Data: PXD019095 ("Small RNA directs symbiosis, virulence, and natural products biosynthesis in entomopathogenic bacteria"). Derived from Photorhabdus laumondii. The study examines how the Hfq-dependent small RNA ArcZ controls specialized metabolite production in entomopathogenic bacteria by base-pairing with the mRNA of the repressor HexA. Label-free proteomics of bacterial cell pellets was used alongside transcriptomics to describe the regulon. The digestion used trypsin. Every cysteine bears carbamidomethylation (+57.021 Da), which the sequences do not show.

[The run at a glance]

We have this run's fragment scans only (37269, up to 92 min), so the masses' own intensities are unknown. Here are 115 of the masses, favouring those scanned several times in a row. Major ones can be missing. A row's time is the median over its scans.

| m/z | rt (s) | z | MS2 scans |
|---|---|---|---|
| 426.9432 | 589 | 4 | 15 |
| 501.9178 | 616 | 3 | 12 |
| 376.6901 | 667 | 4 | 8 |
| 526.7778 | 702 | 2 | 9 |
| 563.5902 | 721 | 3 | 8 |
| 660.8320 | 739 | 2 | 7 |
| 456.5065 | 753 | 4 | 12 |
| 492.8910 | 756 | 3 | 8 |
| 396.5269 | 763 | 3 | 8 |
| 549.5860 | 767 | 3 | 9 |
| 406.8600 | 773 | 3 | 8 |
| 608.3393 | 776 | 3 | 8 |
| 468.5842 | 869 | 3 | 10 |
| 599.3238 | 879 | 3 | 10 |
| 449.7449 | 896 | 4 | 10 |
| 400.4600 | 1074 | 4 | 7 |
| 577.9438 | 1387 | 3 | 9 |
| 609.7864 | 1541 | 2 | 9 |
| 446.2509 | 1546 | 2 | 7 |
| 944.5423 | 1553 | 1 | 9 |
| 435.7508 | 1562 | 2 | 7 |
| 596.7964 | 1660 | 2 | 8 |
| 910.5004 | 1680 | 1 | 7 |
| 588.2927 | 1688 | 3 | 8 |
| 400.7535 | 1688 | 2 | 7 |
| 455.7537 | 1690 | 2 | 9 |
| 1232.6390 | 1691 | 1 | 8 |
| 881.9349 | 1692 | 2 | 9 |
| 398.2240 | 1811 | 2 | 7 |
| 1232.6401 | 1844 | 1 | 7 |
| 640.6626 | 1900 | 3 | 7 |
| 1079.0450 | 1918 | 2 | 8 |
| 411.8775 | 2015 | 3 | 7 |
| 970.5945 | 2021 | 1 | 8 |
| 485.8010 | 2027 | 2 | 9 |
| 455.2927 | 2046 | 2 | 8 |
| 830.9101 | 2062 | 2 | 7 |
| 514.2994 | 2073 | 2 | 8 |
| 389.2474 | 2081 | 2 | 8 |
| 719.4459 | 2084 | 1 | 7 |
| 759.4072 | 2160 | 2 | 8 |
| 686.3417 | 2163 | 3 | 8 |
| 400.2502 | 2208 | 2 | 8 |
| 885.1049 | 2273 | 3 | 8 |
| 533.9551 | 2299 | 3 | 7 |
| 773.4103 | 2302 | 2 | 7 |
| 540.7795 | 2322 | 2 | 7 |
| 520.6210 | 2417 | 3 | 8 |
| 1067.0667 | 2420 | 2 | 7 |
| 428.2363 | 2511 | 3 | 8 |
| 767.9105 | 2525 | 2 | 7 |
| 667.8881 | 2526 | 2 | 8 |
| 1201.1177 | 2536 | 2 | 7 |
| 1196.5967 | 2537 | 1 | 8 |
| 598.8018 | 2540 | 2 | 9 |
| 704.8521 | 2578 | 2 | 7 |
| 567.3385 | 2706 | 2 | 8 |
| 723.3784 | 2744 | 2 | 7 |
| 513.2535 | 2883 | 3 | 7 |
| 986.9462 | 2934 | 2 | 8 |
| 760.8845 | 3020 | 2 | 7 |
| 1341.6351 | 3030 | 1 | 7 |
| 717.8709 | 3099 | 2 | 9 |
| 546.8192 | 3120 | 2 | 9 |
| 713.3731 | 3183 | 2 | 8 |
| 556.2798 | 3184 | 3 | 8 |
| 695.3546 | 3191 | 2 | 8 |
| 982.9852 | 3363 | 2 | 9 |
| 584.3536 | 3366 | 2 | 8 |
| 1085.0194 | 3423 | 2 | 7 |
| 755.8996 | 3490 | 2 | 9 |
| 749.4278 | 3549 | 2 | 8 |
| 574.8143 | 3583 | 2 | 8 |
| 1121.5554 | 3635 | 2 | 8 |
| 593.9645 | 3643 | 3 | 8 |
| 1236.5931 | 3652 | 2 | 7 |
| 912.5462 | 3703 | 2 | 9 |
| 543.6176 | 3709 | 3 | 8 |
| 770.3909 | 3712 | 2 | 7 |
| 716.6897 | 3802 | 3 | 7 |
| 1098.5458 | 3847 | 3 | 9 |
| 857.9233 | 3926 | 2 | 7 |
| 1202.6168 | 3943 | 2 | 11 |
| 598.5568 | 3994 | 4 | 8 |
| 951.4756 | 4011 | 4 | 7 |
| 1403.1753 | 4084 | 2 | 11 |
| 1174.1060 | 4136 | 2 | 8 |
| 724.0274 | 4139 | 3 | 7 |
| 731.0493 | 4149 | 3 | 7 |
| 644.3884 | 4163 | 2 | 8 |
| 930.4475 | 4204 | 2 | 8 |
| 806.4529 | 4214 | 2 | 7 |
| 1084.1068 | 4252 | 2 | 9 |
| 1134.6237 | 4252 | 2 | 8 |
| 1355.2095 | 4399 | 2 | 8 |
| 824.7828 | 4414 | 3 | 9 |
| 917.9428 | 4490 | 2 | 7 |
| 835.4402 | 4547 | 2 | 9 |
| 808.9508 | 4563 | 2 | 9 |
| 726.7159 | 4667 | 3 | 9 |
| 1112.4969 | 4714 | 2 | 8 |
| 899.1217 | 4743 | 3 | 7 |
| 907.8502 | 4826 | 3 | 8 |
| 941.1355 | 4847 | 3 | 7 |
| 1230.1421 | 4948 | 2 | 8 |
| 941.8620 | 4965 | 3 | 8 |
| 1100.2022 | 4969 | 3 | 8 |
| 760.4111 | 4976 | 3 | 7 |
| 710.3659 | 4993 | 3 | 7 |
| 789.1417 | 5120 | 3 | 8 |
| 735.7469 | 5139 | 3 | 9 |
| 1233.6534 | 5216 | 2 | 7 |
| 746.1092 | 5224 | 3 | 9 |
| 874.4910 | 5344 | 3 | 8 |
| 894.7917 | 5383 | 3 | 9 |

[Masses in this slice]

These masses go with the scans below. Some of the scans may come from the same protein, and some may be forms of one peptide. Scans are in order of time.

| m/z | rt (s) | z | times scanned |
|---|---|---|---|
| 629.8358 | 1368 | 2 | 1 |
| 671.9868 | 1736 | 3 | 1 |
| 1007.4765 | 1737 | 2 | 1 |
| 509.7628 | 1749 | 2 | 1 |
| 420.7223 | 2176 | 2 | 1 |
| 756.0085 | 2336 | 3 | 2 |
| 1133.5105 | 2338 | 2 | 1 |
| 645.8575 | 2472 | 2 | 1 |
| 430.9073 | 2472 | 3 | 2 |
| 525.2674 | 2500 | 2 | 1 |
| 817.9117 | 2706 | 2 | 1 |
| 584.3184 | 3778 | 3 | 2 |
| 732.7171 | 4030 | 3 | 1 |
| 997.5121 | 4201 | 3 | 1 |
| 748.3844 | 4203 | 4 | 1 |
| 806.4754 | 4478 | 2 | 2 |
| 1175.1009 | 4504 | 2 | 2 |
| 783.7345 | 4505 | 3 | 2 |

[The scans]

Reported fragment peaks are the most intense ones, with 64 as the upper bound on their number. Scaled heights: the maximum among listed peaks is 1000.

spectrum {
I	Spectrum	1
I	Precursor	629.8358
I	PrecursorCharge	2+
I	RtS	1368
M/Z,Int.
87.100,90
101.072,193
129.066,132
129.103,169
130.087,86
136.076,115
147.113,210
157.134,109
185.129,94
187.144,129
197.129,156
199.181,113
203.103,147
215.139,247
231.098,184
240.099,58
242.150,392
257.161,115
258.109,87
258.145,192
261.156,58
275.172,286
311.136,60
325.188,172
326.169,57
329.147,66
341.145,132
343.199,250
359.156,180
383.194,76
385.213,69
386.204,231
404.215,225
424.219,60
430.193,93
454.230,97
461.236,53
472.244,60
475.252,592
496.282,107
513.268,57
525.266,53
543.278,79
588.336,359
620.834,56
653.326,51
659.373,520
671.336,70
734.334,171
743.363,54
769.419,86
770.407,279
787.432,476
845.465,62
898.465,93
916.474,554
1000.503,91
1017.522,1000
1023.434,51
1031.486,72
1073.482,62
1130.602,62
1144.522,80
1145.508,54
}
Peaks accounted for: 101.072 a2 | 129.066 b2 | 129.103 y1-H2O | 130.087 y1-NH3 | 147.113 y1 | 157.134 internal-AI-CO | 185.129 internal-AI | 187.144 internal-IT-CO | 197.129 internal-IT-H2O | 203.103 internal-TE-CO | 215.139 internal-IT | 231.098 internal-TE | 240.099 internal-EQ-H2O | 242.150 b3 | 257.161 y2-H2O | 258.109 internal-EQ | 258.145 y2-NH3 | 275.172 y2 | 311.136 internal-EQA-H2O | 325.188 b4-H2O | 329.147 internal-EQA | 341.145 internal-TEQ-H2O | 343.199 b4 | 359.156 internal-TEQ | 385.213 y7-H2O^2+ | 386.204 y3-H2O | 404.215 y3 | 430.193 internal-TEQA | 454.230 b5-H2O | 472.244 b5 | 475.252 y4 | 588.336 y5 | 620.834 prec-H2O^2+ | 653.326 b7-H2O | 659.373 y6 | 671.336 b7 | 769.419 y7-H2O | 770.407 y7-NH3 | 787.432 y7 | 898.465 y8-H2O | 916.474 y8 | 1000.503 y9-NH3 | 1017.522 y9 | 1130.602 y10
Assignment: GAITEQALAEQK
Estimated probability: 99%

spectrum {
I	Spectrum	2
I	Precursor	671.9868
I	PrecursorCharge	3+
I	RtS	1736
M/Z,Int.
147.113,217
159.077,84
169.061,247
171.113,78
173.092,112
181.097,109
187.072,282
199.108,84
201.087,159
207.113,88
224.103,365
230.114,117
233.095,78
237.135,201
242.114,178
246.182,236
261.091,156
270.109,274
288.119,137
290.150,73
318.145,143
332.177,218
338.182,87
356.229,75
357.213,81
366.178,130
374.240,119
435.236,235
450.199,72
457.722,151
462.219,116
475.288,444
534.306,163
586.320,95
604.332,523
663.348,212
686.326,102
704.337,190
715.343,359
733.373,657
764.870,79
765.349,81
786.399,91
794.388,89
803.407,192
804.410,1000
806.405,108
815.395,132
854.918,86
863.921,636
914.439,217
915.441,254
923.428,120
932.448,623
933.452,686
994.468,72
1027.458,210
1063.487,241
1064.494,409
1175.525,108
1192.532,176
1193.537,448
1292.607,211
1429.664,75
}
Peaks accounted for: 147.113 y1 | 159.077 a2 | 169.061 b2-H2O | 171.113 internal-TP-CO | 173.092 internal-EA-CO | 181.097 internal-TP-H2O | 187.072 b2 | 199.108 internal-TP | 201.087 internal-EA | 230.114 internal-TQ | 233.095 internal-EM-CO | 237.135 internal-VH | 246.182 y2 | 261.091 internal-EM | 270.109 b3-H2O | 288.119 b3 | 338.182 internal-TVH | 356.229 y3-H2O | 357.213 y3-NH3 | 366.178 internal-HVE | 374.240 y3 | 435.236 internal-PTVH | 475.288 y4 | 534.306 internal-PTVHV | 586.320 y5-H2O | 604.332 y5 | 663.348 internal-PTVHVE | 704.337 b7-H2O | 715.343 y12^2+ | 733.373 y6 | 764.870 y13^2+ | 786.399 y7-H2O | 803.407 b8-H2O | 804.410 y7 | 815.395 y14^2+ | 854.918 y15-H2O^2+ | 863.921 y15^2+ | 914.439 y16^2+ | 915.441 y8-H2O | 932.448 b9-H2O | 933.452 y8 | 1063.487 b10-H2O | 1064.494 y9 | 1175.525 y10-H2O | 1192.532 b11-H2O | 1193.537 y10 | 1292.607 y11 | 1429.664 y12
Assignment: EGTPTVHVEMEAEETQVK
Estimated probability: 99%

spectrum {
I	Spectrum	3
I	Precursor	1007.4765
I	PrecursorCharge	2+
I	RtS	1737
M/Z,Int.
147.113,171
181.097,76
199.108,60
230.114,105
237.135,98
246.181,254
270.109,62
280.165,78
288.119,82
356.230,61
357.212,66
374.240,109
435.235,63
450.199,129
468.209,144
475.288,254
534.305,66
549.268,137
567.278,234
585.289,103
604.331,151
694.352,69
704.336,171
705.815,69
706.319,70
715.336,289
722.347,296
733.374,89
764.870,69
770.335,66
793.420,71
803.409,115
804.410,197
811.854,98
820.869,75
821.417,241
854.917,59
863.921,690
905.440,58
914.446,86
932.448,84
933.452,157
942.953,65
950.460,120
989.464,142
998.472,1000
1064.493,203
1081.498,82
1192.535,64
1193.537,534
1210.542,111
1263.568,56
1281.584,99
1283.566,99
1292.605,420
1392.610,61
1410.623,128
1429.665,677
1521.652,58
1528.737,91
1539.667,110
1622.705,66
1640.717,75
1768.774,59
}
The same neutral mass as scan 2, at another charge and at about the same time. Shared peaks include that scan's y9, y10, y11, y12, y12^2+, y13^2+, y15^2+ and y16^2+.
Peaks accounted for: 147.113 y1 | 181.097 internal-TP-H2O | 199.108 internal-TP | 230.114 internal-TQ | 237.135 internal-VH | 246.181 y2 | 270.109 b3-H2O | 288.119 b3 | 356.230 y3-H2O | 357.212 y3-NH3 | 374.240 y3 | 435.235 internal-PTVH | 468.209 b5-H2O | 475.288 y4 | 534.305 internal-PTVHV | 567.278 b6-H2O | 585.289 b6 | 604.331 y5 | 694.352 a7 | 704.336 b7-H2O | 705.815 b13^2+ | 706.319 b13^2+ isotope | 715.336 y12^2+ | 722.347 b7 | 733.374 y6 | 764.870 y13^2+ | 770.335 b14^2+ | 793.420 a8 | 803.409 b8-H2O | 804.410 y7 | 811.854 b15-H2O^2+ | 821.417 b8 | 854.917 y15-H2O^2+ | 863.921 y15^2+ | 905.440 y16-H2O^2+ | 914.446 y16^2+ | 932.448 b9-H2O | 933.452 y8 | 942.953 y17^2+ | 950.460 b9 | 998.472 prec-H2O^2+ | 1064.493 y9 | 1081.498 b10 | 1192.535 b11-H2O | 1193.537 y10 | 1210.542 b11 | 1263.568 b12-H2O | 1281.584 b12 | 1292.605 y11 | 1392.610 b13-H2O | 1410.623 b13 | 1429.665 y12 | 1521.652 b14-H2O | 1528.737 y13 | 1539.667 b14 | 1622.705 b15-H2O | 1640.717 b15 | 1768.774 b16
Assignment: EGTPTVHVEMEAEETQVK
Estimated probability: 99%

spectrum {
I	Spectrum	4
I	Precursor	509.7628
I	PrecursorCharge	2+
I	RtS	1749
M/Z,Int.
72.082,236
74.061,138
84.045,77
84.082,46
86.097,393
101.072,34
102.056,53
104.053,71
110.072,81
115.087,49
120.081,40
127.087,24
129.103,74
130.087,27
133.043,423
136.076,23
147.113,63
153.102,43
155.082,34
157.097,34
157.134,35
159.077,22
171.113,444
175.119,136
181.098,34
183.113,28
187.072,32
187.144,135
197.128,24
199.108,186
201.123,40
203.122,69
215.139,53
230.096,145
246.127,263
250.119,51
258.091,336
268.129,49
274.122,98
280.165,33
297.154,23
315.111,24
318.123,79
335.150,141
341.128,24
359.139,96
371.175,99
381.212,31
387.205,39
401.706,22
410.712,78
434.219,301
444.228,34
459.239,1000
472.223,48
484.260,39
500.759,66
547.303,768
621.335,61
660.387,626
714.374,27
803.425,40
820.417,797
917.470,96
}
Peaks accounted for: 72.082 Imm-V | 74.061 a1 | 86.097 Imm-L/I | 133.043 Imm-C(cam) | 171.113 a2 | 175.119 y1 | 181.098 b2-H2O | 199.108 b2 | 230.096 internal-PC-CO | 246.127 internal-CI-CO | 258.091 internal-PC | 274.122 internal-CI | 318.123 y2-NH3 | 335.150 y2 | 341.128 b3-H2O | 359.139 b3 | 371.175 internal-PCI | 387.205 internal-CIL | 410.712 y6^2+ | 434.219 y3 | 444.228 a4 | 459.239 y7^2+ | 472.223 b4 | 484.260 internal-PCIL | 500.759 prec-H2O^2+ | 547.303 y4 | 660.387 y5 | 820.417 y6 | 917.470 y7
Assignment: TPCILVCR
Estimated probability: 99%

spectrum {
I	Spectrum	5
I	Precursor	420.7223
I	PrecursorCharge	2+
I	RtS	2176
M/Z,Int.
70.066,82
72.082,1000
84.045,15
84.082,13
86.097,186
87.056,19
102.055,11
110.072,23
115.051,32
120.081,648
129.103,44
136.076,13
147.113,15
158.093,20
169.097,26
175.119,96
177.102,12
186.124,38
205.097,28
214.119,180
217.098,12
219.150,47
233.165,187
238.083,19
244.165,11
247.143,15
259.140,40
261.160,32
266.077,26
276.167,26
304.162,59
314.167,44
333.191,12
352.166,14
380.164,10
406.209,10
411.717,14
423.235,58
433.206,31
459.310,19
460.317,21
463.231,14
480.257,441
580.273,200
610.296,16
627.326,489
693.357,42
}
Peaks accounted for: 72.082 Imm-V | 87.056 a2 | 115.051 b2 | 120.081 Imm-F | 158.093 y1-NH3 | 175.119 y1 | 177.102 internal-FG-CO | 186.124 a3 | 205.097 internal-FG | 214.119 b3 | 219.150 internal-VF-CO | 247.143 internal-VF | 259.140 y2-NH3 | 276.167 y2 | 304.162 internal-GVF | 314.167 y5^2+ | 352.166 internal-FGF | 406.209 y3-NH3 | 411.717 prec-H2O^2+ | 423.235 y3 | 463.231 y4-NH3 | 480.257 y4 | 610.296 y5-NH3 | 627.326 y5
Assignment: GGVFGFTR
Estimated probability: 99%

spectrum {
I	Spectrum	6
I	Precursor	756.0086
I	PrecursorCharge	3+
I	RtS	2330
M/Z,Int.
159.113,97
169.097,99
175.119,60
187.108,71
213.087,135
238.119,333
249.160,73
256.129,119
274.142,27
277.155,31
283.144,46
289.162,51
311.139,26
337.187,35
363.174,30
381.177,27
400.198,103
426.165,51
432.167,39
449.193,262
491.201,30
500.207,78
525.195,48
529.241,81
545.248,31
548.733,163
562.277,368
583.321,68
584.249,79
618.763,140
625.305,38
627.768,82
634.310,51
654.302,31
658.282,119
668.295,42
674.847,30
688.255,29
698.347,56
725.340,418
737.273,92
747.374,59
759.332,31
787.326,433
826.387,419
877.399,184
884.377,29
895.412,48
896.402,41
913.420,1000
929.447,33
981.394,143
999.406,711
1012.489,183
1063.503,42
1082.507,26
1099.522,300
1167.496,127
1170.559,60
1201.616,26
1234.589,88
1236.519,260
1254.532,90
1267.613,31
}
Peaks accounted for: 159.113 internal-SV-CO | 169.097 internal-PA | 175.119 y1 | 187.108 internal-SV | 213.087 internal-PD | 238.119 internal-PAS-H2O | 249.160 internal-YL-CO | 256.129 internal-PAS | 274.142 internal-SVS | 277.155 internal-YL | 289.162 y2 | 363.174 y5^2+ | 381.177 internal-PDPA | 400.198 b3 | 432.167 y3-NH3 | 449.193 y3 | 491.201 b8-H2O^2+ | 500.207 b8^2+ | 525.195 internal-HEEE | 529.241 b4 | 545.248 y4-NH3 | 548.733 b9^2+ | 562.277 y4 | 584.249 b10^2+ | 618.763 b11-H2O^2+ | 625.305 y11-H2O^2+ | 627.768 b11^2+ | 634.310 y11^2+ | 658.282 b5 | 668.295 b12-H2O^2+ | 725.340 y5 | 759.332 a6 | 787.326 b6 | 826.387 y6 | 884.377 b7 | 895.412 y7-H2O | 896.402 y7-NH3 | 913.420 y7 | 981.394 b8-H2O | 999.406 b8 | 1012.489 y8 | 1099.522 y9 | 1167.496 b10 | 1170.559 y10 | 1236.519 b11-H2O | 1254.532 b11 | 1267.613 y11
Assignment: VYHEEEPDPASVSTYLCNR
Estimated probability: 99%

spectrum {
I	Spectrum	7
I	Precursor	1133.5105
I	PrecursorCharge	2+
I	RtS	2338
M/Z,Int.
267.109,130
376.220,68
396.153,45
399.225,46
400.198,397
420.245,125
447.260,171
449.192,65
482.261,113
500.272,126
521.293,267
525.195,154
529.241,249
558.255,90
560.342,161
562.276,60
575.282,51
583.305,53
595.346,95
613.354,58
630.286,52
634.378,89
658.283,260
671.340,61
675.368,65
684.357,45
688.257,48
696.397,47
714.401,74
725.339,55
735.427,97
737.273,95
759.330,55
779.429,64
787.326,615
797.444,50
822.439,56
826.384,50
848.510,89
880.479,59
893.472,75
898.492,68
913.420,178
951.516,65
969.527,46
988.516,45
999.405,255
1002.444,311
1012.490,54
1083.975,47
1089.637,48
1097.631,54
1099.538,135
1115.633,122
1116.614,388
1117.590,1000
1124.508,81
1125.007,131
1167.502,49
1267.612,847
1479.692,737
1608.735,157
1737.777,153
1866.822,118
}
The same neutral mass as scan 6, in a different charge state and at about the same time. Recurring here: scan 6's b10, y3, y4, y5, y6, y7, y8 and y11.
Peaks accounted for: 267.109 internal-HE | 396.153 internal-HEE | 400.198 b3 | 449.192 y3 | 525.195 internal-HEEE | 529.241 b4 | 562.276 y4 | 630.286 a5 | 658.283 b5 | 725.339 y5 | 759.330 a6 | 787.326 b6 | 826.384 y6 | 913.420 y7 | 999.405 b8 | 1002.444 y17^2+ | 1012.490 y8 | 1083.975 y18^2+ | 1124.508 prec-H2O^2+ | 1125.007 prec-H2O^2+ isotope | 1167.502 b10 | 1267.612 y11 | 1479.692 y13 | 1608.735 y14 | 1737.777 y15 | 1866.822 y16
Assignment: VYHEEEPDPASVSTYLCNR
Estimated probability: 99%

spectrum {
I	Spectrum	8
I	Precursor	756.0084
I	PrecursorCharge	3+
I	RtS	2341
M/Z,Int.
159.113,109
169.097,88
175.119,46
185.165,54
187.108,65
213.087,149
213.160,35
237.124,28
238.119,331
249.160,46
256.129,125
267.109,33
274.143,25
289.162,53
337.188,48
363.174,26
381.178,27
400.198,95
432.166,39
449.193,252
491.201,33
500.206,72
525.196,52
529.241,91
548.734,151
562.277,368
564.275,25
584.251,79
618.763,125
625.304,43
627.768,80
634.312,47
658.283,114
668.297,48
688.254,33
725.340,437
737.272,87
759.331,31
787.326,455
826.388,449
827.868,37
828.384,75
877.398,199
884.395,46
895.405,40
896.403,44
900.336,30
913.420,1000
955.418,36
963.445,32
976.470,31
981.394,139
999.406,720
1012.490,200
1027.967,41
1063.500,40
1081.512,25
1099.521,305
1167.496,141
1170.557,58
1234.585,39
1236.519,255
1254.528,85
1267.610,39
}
The same precursor as scan 6 and at about the same time. The peaks in common include scan 6's y5^2+, y6, y7, y8, y9, y10, y11 and y11^2+.
Peaks accounted for: 159.113 internal-SV-CO | 169.097 internal-PA | 175.119 y1 | 187.108 internal-SV | 213.087 internal-PD | 238.119 internal-PAS-H2O | 256.129 internal-PAS | 267.109 internal-HE | 274.143 internal-SVS | 289.162 y2 | 363.174 y5^2+ | 381.178 internal-PDPA | 400.198 b3 | 432.166 y3-NH3 | 449.193 y3 | 491.201 b8-H2O^2+ | 500.206 b8^2+ | 525.196 internal-HEEE | 529.241 b4 | 548.734 b9^2+ | 562.277 y4 | 584.251 b10^2+ | 618.763 b11-H2O^2+ | 625.304 y11-H2O^2+ | 627.768 b11^2+ | 634.312 y11^2+ | 658.283 b5 | 668.297 b12-H2O^2+ | 725.340 y5 | 759.331 a6 | 787.326 b6 | 826.388 y6 | 895.405 y7-H2O | 896.403 y7-H2O isotope | 913.420 y7 | 981.394 b8-H2O | 999.406 b8 | 1012.490 y8 | 1081.512 y9-H2O | 1099.521 y9 | 1167.496 b10 | 1170.557 y10 | 1236.519 b11-H2O | 1254.528 b11 | 1267.610 y11
Assignment: VYHEEEPDPASVSTYLCNR
Estimated probability: 99%

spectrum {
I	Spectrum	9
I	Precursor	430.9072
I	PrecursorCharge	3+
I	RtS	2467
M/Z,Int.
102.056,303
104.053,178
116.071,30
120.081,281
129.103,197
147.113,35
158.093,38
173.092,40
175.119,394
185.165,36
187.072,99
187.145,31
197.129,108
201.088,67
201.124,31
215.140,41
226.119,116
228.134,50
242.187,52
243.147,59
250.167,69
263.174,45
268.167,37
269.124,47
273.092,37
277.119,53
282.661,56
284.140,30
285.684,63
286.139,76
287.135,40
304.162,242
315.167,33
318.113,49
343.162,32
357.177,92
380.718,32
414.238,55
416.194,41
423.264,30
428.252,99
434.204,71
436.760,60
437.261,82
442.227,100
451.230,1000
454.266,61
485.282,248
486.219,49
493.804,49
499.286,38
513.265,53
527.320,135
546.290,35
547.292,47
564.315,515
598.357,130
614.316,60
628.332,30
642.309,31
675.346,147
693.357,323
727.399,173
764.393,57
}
Peaks accounted for: 102.056 Imm-E | 120.081 Imm-F | 158.093 y1-NH3 | 173.092 internal-AE-CO | 175.119 y1 | 187.072 internal-AD | 201.088 internal-AE | 226.119 y3^2+ | 242.187 b2 | 277.119 internal-FE | 282.661 y4^2+ | 286.139 internal-ADV | 287.135 y2-NH3 | 304.162 y2 | 315.167 internal-KAD | 357.177 internal-ADVA | 414.238 internal-KADV | 428.252 b4 | 434.204 y3-NH3 | 451.230 y3 | 527.320 b5 | 547.292 y4-NH3 | 564.315 y4 | 598.357 b6 | 675.346 y5-H2O | 693.357 y5 | 727.399 b7 | 764.393 y6
Assignment: IKADVAEIFER
Estimated probability: 98%

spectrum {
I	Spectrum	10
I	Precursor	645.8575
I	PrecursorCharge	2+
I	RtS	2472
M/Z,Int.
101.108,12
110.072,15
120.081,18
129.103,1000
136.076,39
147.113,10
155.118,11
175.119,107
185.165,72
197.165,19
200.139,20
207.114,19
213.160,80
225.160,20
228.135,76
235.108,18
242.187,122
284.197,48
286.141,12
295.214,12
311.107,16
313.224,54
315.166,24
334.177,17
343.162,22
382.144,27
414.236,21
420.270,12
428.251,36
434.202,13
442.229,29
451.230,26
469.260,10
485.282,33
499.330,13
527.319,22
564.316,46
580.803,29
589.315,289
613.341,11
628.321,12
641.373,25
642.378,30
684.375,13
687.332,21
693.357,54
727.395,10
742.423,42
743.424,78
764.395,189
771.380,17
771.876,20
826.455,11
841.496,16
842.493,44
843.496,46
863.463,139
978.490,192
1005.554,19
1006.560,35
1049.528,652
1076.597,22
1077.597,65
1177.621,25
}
Same neutral mass as scan 9, in a different charge state and at about the same time. Shared peaks include scan 9's b4, b5, b7, y1, y3, y4, y5 and y6.
Peaks accounted for: 101.108 Imm-K | 120.081 Imm-F | 175.119 y1 | 200.139 internal-KA | 225.160 b2-NH3 | 242.187 b2 | 286.141 internal-ADV | 295.214 b3-H2O | 313.224 b3 | 315.166 internal-KAD | 414.236 internal-KADV | 428.251 b4 | 434.202 y3-NH3 | 451.230 y3 | 499.330 a5 | 527.319 b5 | 564.316 y4 | 580.803 y10-NH3^2+ | 589.315 y10^2+ | 693.357 y5 | 727.395 b7 | 764.395 y6 | 863.463 y7 | 978.490 y8 | 1049.528 y9 | 1177.621 y10
Assignment: IKADVAEIFER
Estimated probability: 99%
Apparently also in the isolation window: LVAYVTGVPNVR, 2+, precursor 644.37. Ions: 213.160 b2 | 284.197 b3 | 485.282 y4 | 641.373 y6 | 742.423 y7 | 841.496 y8

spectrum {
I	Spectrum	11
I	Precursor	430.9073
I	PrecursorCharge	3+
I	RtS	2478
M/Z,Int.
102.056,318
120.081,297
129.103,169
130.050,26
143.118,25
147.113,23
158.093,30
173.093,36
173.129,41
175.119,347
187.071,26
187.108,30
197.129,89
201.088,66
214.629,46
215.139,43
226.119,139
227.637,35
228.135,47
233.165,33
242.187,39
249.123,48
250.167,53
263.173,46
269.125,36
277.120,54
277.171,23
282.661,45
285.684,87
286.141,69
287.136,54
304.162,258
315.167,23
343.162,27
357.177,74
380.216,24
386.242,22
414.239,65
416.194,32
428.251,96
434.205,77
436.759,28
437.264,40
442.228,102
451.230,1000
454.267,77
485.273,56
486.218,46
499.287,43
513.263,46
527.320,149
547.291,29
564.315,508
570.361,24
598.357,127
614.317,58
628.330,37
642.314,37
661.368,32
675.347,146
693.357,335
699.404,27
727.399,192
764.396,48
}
The same precursor as scan 9 and at about the same time. Recurring here: scan 9's y1, y2, y3, y3^2+, y4, y4^2+, y5 and y6.
Peaks accounted for: 102.056 Imm-E | 120.081 Imm-F | 158.093 y1-NH3 | 173.093 internal-AE-CO | 175.119 y1 | 187.071 internal-AD | 201.088 internal-AE | 214.629 b4^2+ | 226.119 y3^2+ | 242.187 b2 | 249.123 internal-FE-CO | 277.120 internal-FE | 282.661 y4^2+ | 286.141 internal-ADV | 287.136 y2-NH3 | 304.162 y2 | 315.167 internal-KAD | 357.177 internal-ADVA | 414.239 internal-KADV | 428.251 b4 | 434.205 y3-NH3 | 451.230 y3 | 485.273 b9-H2O^2+ | 527.320 b5 | 547.291 y4-NH3 | 564.315 y4 | 570.361 a6 | 598.357 b6 | 675.347 y5-H2O | 693.357 y5 | 699.404 a7 | 727.399 b7 | 764.396 y6
Assignment: IKADVAEIFER
Estimated probability: 98%

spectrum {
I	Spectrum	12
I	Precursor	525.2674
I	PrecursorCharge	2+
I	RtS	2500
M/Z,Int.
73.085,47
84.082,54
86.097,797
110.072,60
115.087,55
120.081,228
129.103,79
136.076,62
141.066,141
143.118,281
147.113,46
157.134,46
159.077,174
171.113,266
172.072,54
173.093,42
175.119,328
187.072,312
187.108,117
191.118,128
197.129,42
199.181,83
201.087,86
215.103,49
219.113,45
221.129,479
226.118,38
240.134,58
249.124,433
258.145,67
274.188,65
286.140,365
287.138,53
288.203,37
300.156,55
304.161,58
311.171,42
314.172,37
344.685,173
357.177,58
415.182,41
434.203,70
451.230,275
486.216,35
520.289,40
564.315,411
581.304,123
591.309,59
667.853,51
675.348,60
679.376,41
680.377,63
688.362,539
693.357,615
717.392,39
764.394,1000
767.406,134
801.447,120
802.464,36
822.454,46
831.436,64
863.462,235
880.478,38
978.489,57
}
Against scan 9, this peptide measures about 241.18 Da lighter. Recurring here: scan 9's y1, y2, y3, y4, y5 and y6. Shifted by that mass: scan 9's b4 to 187.072 (b2 here), b5 to 286.140 (b3 here), b6 to 357.177 (b4 here), b7 to 486.216 (b5 here).
Peaks accounted for: 86.097 Imm-L/I | 120.081 Imm-F | 143.118 internal-VA-CO | 159.077 a2 | 171.113 internal-VA | 173.093 internal-AE-CO | 175.119 y1 | 187.072 b2 | 187.108 internal-DV-CO | 201.087 internal-AE | 215.103 internal-DV | 258.145 a3 | 286.140 b3 | 287.138 y2-NH3 | 300.156 internal-VAE | 304.161 y2 | 314.172 internal-AEI | 357.177 b4 | 415.182 internal-DVAE | 434.203 y3-NH3 | 451.230 y3 | 486.216 b5 | 564.315 y4 | 675.348 y5-H2O | 693.357 y5 | 764.394 y6 | 863.462 y7 | 978.489 y8
Assignment: ADVAEIFER
Estimated probability: 99%

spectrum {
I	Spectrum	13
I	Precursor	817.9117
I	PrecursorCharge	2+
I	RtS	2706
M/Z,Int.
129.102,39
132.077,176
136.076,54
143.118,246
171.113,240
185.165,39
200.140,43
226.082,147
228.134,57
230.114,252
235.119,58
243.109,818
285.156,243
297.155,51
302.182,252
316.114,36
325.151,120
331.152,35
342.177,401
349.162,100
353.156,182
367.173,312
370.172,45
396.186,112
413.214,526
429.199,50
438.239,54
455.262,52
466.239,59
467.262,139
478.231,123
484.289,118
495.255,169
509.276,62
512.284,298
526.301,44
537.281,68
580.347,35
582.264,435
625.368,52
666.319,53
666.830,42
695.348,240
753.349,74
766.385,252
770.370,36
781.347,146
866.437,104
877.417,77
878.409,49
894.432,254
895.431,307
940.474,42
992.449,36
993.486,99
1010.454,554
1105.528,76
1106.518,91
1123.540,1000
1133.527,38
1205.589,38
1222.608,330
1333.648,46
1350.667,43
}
Peaks accounted for: 143.118 a2 | 171.113 b2 | 200.140 internal-QV-CO | 228.134 internal-QV | 230.114 y2 | 235.119 internal-HP | 243.109 internal-NQ | 285.156 b3 | 316.114 internal-DEA | 342.177 internal-VNQ | 349.162 y3-H2O | 353.156 internal-SQH | 367.173 y3 | 396.186 b4-NH3 | 413.214 b4 | 429.199 internal-LDEA | 455.262 internal-NQVL | 466.239 internal-LSQH | 484.289 a5 | 495.255 b5-NH3 | 512.284 b5 | 582.264 y5 | 625.368 b6 | 666.830 y12-H2O^2+ | 695.348 y6 | 766.385 y7 | 877.417 y8-H2O | 878.409 y8-NH3 | 895.431 y8 | 940.474 b9 | 992.449 y9-H2O | 1010.454 y9 | 1105.528 y10-H2O | 1106.518 y10-NH3 | 1123.540 y10 | 1205.589 y11-NH3 | 1222.608 y11 | 1333.648 y12-NH3 | 1350.667 y12
Assignment: AVNQVLDEALSQHPN
Estimated probability: 99%

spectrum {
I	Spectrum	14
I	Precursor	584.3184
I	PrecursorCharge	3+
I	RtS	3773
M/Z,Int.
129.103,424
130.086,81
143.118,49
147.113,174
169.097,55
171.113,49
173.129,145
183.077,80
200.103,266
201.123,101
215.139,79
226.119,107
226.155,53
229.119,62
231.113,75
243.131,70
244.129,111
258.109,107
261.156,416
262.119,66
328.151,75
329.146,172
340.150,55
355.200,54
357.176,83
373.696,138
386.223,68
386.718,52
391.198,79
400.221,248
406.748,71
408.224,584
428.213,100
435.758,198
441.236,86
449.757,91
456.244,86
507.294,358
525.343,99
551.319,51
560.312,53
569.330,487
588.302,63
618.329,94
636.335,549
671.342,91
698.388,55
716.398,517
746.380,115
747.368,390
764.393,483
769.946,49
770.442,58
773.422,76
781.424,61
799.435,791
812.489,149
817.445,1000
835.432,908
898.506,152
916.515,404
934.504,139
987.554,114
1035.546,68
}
Peaks accounted for: 129.103 y1-H2O | 130.086 y1-NH3 | 143.118 internal-VA-CO | 147.113 y1 | 169.097 b3-H2O^2+ | 171.113 internal-VA | 173.129 internal-TV-CO | 200.103 internal-AQ | 201.123 internal-TV | 215.139 internal-TL | 226.155 b2 | 229.119 internal-EV | 244.129 y2-NH3 | 258.109 internal-QE | 261.156 y2 | 262.119 internal-FN | 328.151 internal-PET | 329.146 internal-AQE | 355.200 b3 | 357.176 internal-QEV | 373.696 y6-H2O^2+ | 391.198 y3-NH3 | 400.221 b7-H2O^2+ | 408.224 y3 | 428.213 internal-VAQE | 441.236 internal-PETL | 449.757 b8-H2O^2+ | 456.244 b4 | 507.294 y4 | 551.319 b5-H2O | 569.330 b5 | 588.302 internal-PETLF | 618.329 y5-H2O | 636.335 y5 | 698.388 b6-H2O | 716.398 b6 | 746.380 y6-H2O | 747.368 y6-NH3 | 764.393 y6 | 799.435 b7-H2O | 817.445 b7 | 835.432 y7 | 898.506 b8-H2O | 916.515 b8 | 934.504 y8 | 987.554 b9 | 1035.546 y9
Assignment: KPETLFTVAQEVFNK
Estimated probability: 99%

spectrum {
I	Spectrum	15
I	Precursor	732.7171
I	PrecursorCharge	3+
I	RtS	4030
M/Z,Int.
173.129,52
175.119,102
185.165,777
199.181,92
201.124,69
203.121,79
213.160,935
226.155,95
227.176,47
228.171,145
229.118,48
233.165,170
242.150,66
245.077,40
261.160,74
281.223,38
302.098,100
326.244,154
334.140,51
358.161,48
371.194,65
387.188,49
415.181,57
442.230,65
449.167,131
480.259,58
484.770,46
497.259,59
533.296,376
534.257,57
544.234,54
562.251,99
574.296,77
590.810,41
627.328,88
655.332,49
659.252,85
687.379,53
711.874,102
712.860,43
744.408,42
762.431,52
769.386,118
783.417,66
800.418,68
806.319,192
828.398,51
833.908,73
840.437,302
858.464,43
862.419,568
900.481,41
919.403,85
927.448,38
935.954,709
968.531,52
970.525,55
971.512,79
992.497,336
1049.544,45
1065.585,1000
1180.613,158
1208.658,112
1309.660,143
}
Against scan 5, the neutral mass is about 1355.70 Da heavier. The peaks in common include scan 5's y1, y4 and y5.
Peaks accounted for: 175.119 y1 | 185.165 a2 | 199.181 internal-LI-CO | 201.124 internal-DI-CO | 213.160 b2 | 226.155 internal-PK | 227.176 internal-LI | 229.118 internal-DI | 233.165 internal-IF-CO | 245.077 internal-ED | 261.160 internal-IF | 302.098 internal-GED | 326.244 b3 | 334.140 internal-FGE | 358.161 internal-EDI | 415.181 internal-GEDI | 449.167 internal-FGED | 480.259 y4 | 484.770 y9^2+ | 533.296 y10^2+ | 590.810 y11^2+ | 627.328 y5 | 655.332 y12^2+ | 711.874 y13^2+ | 769.386 y14^2+ | 783.417 y7 | 833.908 y15^2+ | 840.437 y8 | 862.419 y16^2+ | 927.448 y17-NH3^2+ | 935.954 y17^2+ | 968.531 y9 | 992.497 y18^2+ | 1065.585 y10 | 1180.613 y11 | 1309.660 y12
Assignment: VLIFGEDIEDPKGGVFGFTR
Estimated probability: 99%

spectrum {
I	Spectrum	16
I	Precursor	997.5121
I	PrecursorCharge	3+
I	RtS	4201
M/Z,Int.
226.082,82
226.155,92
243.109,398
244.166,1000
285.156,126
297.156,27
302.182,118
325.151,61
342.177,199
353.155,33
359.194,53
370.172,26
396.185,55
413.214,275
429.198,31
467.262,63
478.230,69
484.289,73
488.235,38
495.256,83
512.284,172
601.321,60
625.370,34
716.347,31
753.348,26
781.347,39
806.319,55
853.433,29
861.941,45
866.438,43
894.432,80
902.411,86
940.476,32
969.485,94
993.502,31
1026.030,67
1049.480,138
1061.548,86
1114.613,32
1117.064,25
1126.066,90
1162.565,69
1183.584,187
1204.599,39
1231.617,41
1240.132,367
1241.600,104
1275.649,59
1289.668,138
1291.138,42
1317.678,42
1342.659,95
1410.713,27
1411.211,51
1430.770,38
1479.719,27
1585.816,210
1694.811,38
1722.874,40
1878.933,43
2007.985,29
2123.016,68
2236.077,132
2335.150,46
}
Against scan 13, the neutral mass is about 1355.71 Da heavier. Recurring here: scan 13's b3, b4, b5, b6 and b9. Shifted by that mass: that scan's y2 to 1585.816 (y14 here), y3 to 1722.874 (y15 here).
Peaks accounted for: 226.155 y2-H2O | 243.109 internal-NQ | 244.166 y2 | 285.156 b3 | 342.177 internal-VNQ | 353.155 internal-SQH | 359.194 y3 | 396.185 b4-NH3 | 413.214 b4 | 429.198 internal-LDEA | 484.289 a5 | 488.235 y4 | 495.256 b5-NH3 | 512.284 b5 | 601.321 y5 | 625.370 b6 | 716.347 y6 | 853.433 y15-NH3^2+ | 861.941 y15^2+ | 902.411 y8 | 940.476 b9 | 969.485 y17^2+ | 1026.030 y18^2+ | 1049.480 y9 | 1061.548 y19^2+ | 1117.064 y20-H2O^2+ | 1126.066 y20^2+ | 1162.565 y10 | 1183.584 y21^2+ | 1231.617 y22-NH3^2+ | 1240.132 y22^2+ | 1275.649 y11 | 1289.668 y23^2+ | 1410.713 y25^2+ | 1411.211 y25^2+ isotope | 1585.816 y14 | 1722.874 y15
Assignment: AVNQVLDEALSQHPNVLIFGEDIEDPK
Estimated probability: 99%

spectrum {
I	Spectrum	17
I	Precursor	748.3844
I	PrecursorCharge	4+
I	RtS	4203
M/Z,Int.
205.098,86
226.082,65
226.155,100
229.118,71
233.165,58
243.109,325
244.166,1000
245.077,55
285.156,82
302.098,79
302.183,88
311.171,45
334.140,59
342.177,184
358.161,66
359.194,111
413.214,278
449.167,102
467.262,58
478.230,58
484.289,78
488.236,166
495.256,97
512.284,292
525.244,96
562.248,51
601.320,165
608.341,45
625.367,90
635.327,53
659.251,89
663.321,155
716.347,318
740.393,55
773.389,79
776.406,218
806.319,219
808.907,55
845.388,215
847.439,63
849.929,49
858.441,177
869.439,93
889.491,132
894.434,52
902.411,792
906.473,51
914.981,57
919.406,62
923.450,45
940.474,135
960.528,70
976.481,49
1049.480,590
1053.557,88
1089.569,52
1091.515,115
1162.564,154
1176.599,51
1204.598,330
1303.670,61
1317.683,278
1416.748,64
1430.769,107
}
Same neutral mass as scan 16, in a different charge state and at about the same time. Shared peaks include that scan's y2, y3, y4, y5, y6, y8, y9 and y10.
Peaks accounted for: 205.098 internal-FG | 226.155 y2-H2O | 229.118 internal-LD | 243.109 internal-NQ | 244.166 y2 | 245.077 internal-DE | 285.156 b3 | 302.098 internal-GED | 311.171 internal-PNV | 334.140 internal-FGE | 342.177 internal-VNQ | 358.161 internal-LDE | 359.194 y3 | 413.214 b4 | 449.167 internal-FGED | 484.289 a5 | 488.236 y4 | 495.256 b5-NH3 | 512.284 b5 | 525.244 y9^2+ | 601.320 y5 | 608.341 b6-NH3 | 625.367 b6 | 716.347 y6 | 740.393 b7 | 808.907 b15^2+ | 845.388 y7 | 849.929 b16-NH3^2+ | 858.441 b16^2+ | 869.439 b8 | 902.411 y8 | 906.473 b17-NH3^2+ | 914.981 b17^2+ | 923.450 b9-NH3 | 940.474 b9 | 1049.480 y9 | 1053.557 b10 | 1162.564 y10
Assignment: AVNQVLDEALSQHPNVLIFGEDIEDPK
Estimated probability: 99%

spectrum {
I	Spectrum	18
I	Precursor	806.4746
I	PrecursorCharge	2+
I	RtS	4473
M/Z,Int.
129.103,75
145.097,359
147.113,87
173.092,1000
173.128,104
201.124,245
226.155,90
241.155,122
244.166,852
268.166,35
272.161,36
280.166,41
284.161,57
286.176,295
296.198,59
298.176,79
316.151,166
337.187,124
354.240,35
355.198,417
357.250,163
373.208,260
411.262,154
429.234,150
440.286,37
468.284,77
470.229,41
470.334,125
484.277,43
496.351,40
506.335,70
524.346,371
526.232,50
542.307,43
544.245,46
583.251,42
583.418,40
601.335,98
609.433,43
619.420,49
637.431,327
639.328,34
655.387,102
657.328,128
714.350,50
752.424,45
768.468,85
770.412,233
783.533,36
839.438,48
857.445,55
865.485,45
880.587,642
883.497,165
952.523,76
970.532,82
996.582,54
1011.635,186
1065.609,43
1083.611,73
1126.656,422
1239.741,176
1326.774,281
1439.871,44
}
Peaks accounted for: 129.103 y1-H2O | 145.097 a2 | 147.113 y1 | 173.092 b2 | 173.128 internal-LS-CO | 201.124 internal-LS | 226.155 y2-H2O | 244.166 y2 | 268.166 b3-H2O | 272.161 internal-ALS | 280.166 internal-PSL-H2O | 286.176 b3 | 298.176 internal-PSL | 316.151 internal-SLD | 355.198 b4-H2O | 357.250 y3 | 373.208 b4 | 411.262 internal-PSLI | 429.234 internal-LSLD | 468.284 b5-H2O | 470.334 y4 | 524.346 internal-PSLIL | 583.418 y5 | 637.431 internal-PSLILI | 714.350 b7-H2O | 783.533 y7 | 880.587 y8 | 1011.635 y9 | 1126.656 y10 | 1239.741 y11 | 1326.774 y12
Assignment: TALSLDMPSLILIPK
Estimated probability: 99%

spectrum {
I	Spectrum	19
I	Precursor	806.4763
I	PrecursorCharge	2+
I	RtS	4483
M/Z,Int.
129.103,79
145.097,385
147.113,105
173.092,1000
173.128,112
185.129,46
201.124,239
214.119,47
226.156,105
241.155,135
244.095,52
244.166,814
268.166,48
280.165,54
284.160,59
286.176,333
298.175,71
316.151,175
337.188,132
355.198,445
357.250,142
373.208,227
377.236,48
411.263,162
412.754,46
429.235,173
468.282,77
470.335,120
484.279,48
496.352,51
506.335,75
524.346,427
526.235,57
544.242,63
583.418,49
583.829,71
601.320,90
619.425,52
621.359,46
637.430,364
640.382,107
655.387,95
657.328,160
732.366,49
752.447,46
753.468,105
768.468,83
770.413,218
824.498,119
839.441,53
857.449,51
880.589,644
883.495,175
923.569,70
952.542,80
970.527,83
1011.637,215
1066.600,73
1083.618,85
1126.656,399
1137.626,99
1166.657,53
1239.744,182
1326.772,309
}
The same precursor as scan 18 and at about the same time. Recurring here: scan 18's y3, y4, y5, y8, y9, y10, y11 and y12.
Peaks accounted for: 129.103 y1-H2O | 145.097 a2 | 147.113 y1 | 173.092 b2 | 173.128 internal-LS-CO | 185.129 internal-AL | 201.124 internal-LS | 226.156 y2-H2O | 244.166 y2 | 268.166 b3-H2O | 280.165 internal-PSL-H2O | 286.176 b3 | 298.175 internal-PSL | 316.151 internal-SLD | 355.198 b4-H2O | 357.250 y3 | 373.208 b4 | 411.263 internal-PSLI | 429.235 internal-LSLD | 468.282 b5-H2O | 470.335 y4 | 524.346 internal-PSLIL | 583.418 y5 | 601.320 b6 | 637.430 internal-PSLILI | 732.366 b7 | 880.589 y8 | 1011.637 y9 | 1126.656 y10 | 1239.744 y11 | 1326.772 y12
Assignment: TALSLDMPSLILIPK
Estimated probability: 99%

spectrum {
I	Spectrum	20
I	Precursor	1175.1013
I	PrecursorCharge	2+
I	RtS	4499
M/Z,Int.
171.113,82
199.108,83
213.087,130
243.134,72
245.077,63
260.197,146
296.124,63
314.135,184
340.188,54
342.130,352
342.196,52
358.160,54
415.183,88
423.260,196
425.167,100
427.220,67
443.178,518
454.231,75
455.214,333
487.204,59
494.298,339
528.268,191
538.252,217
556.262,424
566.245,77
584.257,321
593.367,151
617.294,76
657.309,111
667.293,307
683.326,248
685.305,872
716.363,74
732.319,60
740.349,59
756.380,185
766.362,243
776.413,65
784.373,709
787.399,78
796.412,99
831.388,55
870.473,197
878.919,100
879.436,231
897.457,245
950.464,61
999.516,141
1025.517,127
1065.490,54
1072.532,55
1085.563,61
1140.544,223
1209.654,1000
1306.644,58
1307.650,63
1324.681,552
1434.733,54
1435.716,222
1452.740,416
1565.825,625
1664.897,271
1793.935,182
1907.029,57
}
Peaks accounted for: 171.113 a2 | 199.108 b2 | 213.087 internal-PD | 243.134 internal-EL | 245.077 internal-DE | 260.197 y2 | 296.124 b3-H2O | 314.135 b3 | 340.188 internal-PIE | 342.130 internal-PDE | 358.160 internal-DEL | 415.183 a4 | 423.260 y3 | 425.167 b4-H2O | 443.178 b4 | 454.231 internal-LQDP | 455.214 internal-PDEL | 487.204 internal-DELE | 494.298 y4 | 528.268 a5 | 538.252 b5-H2O | 556.262 b5 | 584.257 internal-PDELE | 593.367 y5 | 617.294 internal-PIENY | 657.309 a6 | 667.293 b6-H2O | 683.326 internal-PDELEV | 685.305 b6 | 716.363 internal-PIENYV | 756.380 a7 | 766.362 b7-H2O | 784.373 b7 | 870.473 y7 | 897.457 b8 | 999.516 y8 | 1025.517 b9 | 1140.544 b10 | 1209.654 y10 | 1307.650 y11-NH3 | 1324.681 y11 | 1434.733 y12-H2O | 1435.716 y12-NH3 | 1452.740 y12 | 1565.825 y13 | 1664.897 y14 | 1793.935 y15 | 1907.029 y16
Assignment: TPDELEVLQDPIENYVAYLK
Estimated probability: 99%

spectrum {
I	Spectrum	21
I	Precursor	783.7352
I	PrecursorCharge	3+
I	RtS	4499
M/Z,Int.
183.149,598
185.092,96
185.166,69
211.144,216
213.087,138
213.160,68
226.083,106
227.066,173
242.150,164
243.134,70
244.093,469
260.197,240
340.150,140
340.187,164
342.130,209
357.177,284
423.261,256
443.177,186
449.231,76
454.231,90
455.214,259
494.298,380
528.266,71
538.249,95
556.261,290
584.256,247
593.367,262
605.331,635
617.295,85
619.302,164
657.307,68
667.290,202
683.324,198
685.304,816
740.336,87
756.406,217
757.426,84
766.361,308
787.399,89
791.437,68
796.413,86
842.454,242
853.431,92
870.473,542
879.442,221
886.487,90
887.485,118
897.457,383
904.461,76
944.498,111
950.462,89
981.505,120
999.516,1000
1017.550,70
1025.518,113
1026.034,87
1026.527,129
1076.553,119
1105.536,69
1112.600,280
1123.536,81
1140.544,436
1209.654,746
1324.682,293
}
Same neutral mass as scan 20, at another charge and at about the same time. The peaks in common include that scan's y2, y3, y4, y5, y7, y8, y10 and y11.
Peaks accounted for: 183.149 internal-PI-CO | 185.092 internal-PD-CO | 185.166 internal-VL-CO | 211.144 internal-PI | 213.087 internal-PD | 213.160 internal-VL | 242.150 internal-LQ | 243.134 internal-EL | 244.093 internal-QD | 260.197 y2 | 340.187 internal-PIE | 342.130 internal-PDE | 357.177 internal-LQD | 423.261 y3 | 443.177 b4 | 454.231 internal-LQDP | 455.214 internal-PDEL | 494.298 y4 | 528.266 a5 | 538.249 b5-H2O | 556.261 b5 | 584.256 internal-PDELE | 593.367 y5 | 605.331 y10^2+ | 617.295 internal-PIENY | 657.307 a6 | 667.290 b6-H2O | 683.324 internal-PDELEV | 685.304 b6 | 766.361 b7-H2O | 870.473 y7 | 879.442 b8-H2O | 897.457 b8 | 981.505 y8-H2O | 999.516 y8 | 1025.518 b9 | 1026.527 b9 isotope | 1112.600 y9 | 1140.544 b10 | 1209.654 y10 | 1324.682 y11
Assignment: TPDELEVLQDPIENYVAYLK
Estimated probability: 99%

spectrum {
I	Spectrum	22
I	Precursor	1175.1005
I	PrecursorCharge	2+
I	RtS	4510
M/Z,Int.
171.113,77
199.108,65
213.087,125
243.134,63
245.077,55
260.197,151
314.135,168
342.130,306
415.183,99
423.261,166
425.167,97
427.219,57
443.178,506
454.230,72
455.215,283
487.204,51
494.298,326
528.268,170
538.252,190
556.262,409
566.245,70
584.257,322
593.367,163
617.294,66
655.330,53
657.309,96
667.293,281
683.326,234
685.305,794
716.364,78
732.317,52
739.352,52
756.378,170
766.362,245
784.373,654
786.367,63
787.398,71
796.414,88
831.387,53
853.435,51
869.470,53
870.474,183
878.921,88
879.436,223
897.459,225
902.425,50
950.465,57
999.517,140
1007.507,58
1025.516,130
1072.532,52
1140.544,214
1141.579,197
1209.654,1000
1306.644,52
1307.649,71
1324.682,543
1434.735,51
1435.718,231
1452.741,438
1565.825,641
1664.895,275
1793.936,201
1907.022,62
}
The same precursor as scan 20 and at about the same time. Recurring here: that scan's y8, y10, y11, y12, y13, y14, y15 and y16.
Peaks accounted for: 171.113 a2 | 199.108 b2 | 213.087 internal-PD | 243.134 internal-EL | 245.077 internal-DE | 260.197 y2 | 314.135 b3 | 342.130 internal-PDE | 415.183 a4 | 423.261 y3 | 425.167 b4-H2O | 443.178 b4 | 454.230 internal-LQDP | 455.215 internal-PDEL | 487.204 internal-DELE | 494.298 y4 | 528.268 a5 | 538.252 b5-H2O | 556.262 b5 | 584.257 internal-PDELE | 593.367 y5 | 617.294 internal-PIENY | 657.309 a6 | 667.293 b6-H2O | 683.326 internal-PDELEV | 685.305 b6 | 716.364 internal-PIENYV | 756.378 a7 | 766.362 b7-H2O | 784.373 b7 | 869.470 a8 | 870.474 y7 | 897.459 b8 | 999.517 y8 | 1007.507 b9-H2O | 1025.516 b9 | 1140.544 b10 | 1209.654 y10 | 1307.649 y11-NH3 | 1324.682 y11 | 1434.735 y12-H2O | 1435.718 y12-NH3 | 1452.741 y12 | 1565.825 y13 | 1664.895 y14 | 1793.936 y15 | 1907.022 y16
Assignment: TPDELEVLQDPIENYVAYLK
Estimated probability: 99%

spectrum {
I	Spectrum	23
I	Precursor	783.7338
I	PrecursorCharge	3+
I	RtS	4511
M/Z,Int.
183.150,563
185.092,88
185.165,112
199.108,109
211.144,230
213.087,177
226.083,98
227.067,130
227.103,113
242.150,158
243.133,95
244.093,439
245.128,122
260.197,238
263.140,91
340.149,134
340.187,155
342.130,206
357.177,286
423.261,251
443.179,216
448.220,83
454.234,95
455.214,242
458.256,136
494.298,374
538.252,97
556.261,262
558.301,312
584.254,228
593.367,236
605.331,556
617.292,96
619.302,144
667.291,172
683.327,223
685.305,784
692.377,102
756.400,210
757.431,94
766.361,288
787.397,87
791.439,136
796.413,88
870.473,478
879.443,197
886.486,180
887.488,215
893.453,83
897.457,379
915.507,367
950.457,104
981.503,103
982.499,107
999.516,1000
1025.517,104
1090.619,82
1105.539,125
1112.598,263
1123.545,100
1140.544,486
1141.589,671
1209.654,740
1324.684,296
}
Same precursor as scan 21 and at about the same time. Shared peaks include scan 21's y4, y5, y7, y8, y9, y10, y10^2+ and y11.
Peaks accounted for: 183.150 internal-PI-CO | 185.092 internal-PD-CO | 199.108 b2 | 211.144 internal-PI | 213.087 internal-PD | 242.150 internal-LQ | 243.133 internal-EL | 244.093 internal-QD | 260.197 y2 | 263.140 internal-YV | 340.187 internal-PIE | 342.130 internal-PDE | 357.177 internal-LQD | 423.261 y3 | 443.179 b4 | 448.220 internal-NYVA | 454.234 internal-LQDP | 455.214 internal-PDEL | 494.298 y4 | 538.252 b5-H2O | 556.261 b5 | 584.254 internal-PDELE | 593.367 y5 | 605.331 y10^2+ | 617.292 internal-PIENY | 667.291 b6-H2O | 683.327 internal-PDELEV | 685.305 b6 | 766.361 b7-H2O | 870.473 y7 | 879.443 b8-H2O | 897.457 b8 | 981.503 y8-H2O | 982.499 y8-H2O isotope | 999.516 y8 | 1025.517 b9 | 1112.598 y9 | 1140.544 b10 | 1209.654 y10 | 1324.684 y11
Assignment: TPDELEVLQDPIENYVAYLK
Estimated probability: 99%
Apparently also in the isolation window: FNAIYGNIFAVPEPFIPTGGAR, 3+, precursor 784.41. Ions: 558.301 y6 | 893.453 b8 | 915.507 y9 | 1141.589 y11

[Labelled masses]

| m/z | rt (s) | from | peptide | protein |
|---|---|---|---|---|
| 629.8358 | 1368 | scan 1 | GAITEQALAEQK | Photorhabdus luminescens subsp. laumondii TTO1 complete genome segment 7/17 (Q7N5R1) |
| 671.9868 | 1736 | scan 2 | EGTPTVHVEMEAEETQVK | Photorhabdus luminescens subsp. laumondii TTO1 complete genome segment 7/17 (Q7N5R1) |
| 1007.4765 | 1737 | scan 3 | EGTPTVHVEMEAEETQVK | Photorhabdus luminescens subsp. laumondii TTO1 complete genome segment 7/17 (Q7N5R1) |
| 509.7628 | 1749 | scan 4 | TPCILVCR | Photorhabdus luminescens subsp. laumondii TTO1 complete genome segment 7/17 (Q7N5R1) |
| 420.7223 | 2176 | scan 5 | GGVFGFTR | Photorhabdus luminescens subsp. laumondii TTO1 complete genome segment 7/17 (Q7N5R1) |
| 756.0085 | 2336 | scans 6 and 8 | VYHEEEPDPASVSTYLCNR | Photorhabdus luminescens subsp. laumondii TTO1 complete genome segment 7/17 (Q7N5R1) |
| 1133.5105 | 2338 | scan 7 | VYHEEEPDPASVSTYLCNR | Photorhabdus luminescens subsp. laumondii TTO1 complete genome segment 7/17 (Q7N5R1) |
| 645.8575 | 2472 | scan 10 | IKADVAEIFER | Photorhabdus luminescens subsp. laumondii TTO1 complete genome segment 7/17 (Q7N5R1) |
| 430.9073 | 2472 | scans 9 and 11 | IKADVAEIFER | Photorhabdus luminescens subsp. laumondii TTO1 complete genome segment 7/17 (Q7N5R1) |
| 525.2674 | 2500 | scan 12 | ADVAEIFER | Photorhabdus luminescens subsp. laumondii TTO1 complete genome segment 7/17 (Q7N5R1) |
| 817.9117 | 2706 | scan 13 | AVNQVLDEALSQHPN | Photorhabdus luminescens subsp. laumondii TTO1 complete genome segment 7/17 (Q7N5R1) |
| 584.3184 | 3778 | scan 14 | KPETLFTVAQEVFNK | Photorhabdus luminescens subsp. laumondii TTO1 complete genome segment 7/17 (Q7N5R1) |
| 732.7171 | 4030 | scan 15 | VLIFGEDIEDPKGGVFGFTR | Photorhabdus luminescens subsp. laumondii TTO1 complete genome segment 7/17 (Q7N5R1) |
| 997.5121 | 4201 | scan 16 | AVNQVLDEALSQHPNVLIFGEDIEDPK | Photorhabdus luminescens subsp. laumondii TTO1 complete genome segment 7/17 (Q7N5R1) |
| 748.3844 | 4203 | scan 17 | AVNQVLDEALSQHPNVLIFGEDIEDPK | Photorhabdus luminescens subsp. laumondii TTO1 complete genome segment 7/17 (Q7N5R1) |
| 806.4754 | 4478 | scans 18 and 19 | TALSLDMPSLILIPK | Photorhabdus luminescens subsp. laumondii TTO1 complete genome segment 7/17 (Q7N5R1) |
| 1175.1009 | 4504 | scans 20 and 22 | TPDELEVLQDPIENYVAYLK | Photorhabdus luminescens subsp. laumondii TTO1 complete genome segment 7/17 (Q7N5R1) |
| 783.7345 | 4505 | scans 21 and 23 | TPDELEVLQDPIENYVAYLK | Photorhabdus luminescens subsp. laumondii TTO1 complete genome segment 7/17 (Q7N5R1) |

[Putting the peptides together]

- Scans 1, 2, 3, 4, 5, 6, 7, 8, 9, 10, 11, 12, 13, 14, 15, 16, 17, 18, 19, 20, 21, 22 and 23: 13 peptides of Photorhabdus luminescens subsp. laumondii TTO1 complete genome segment 7/17 (plu1883, Q7N5R1). These scans cover residues 219-233, 239-246, 264-283, 286-297, 300-382 and 500-514 of its 665 residues.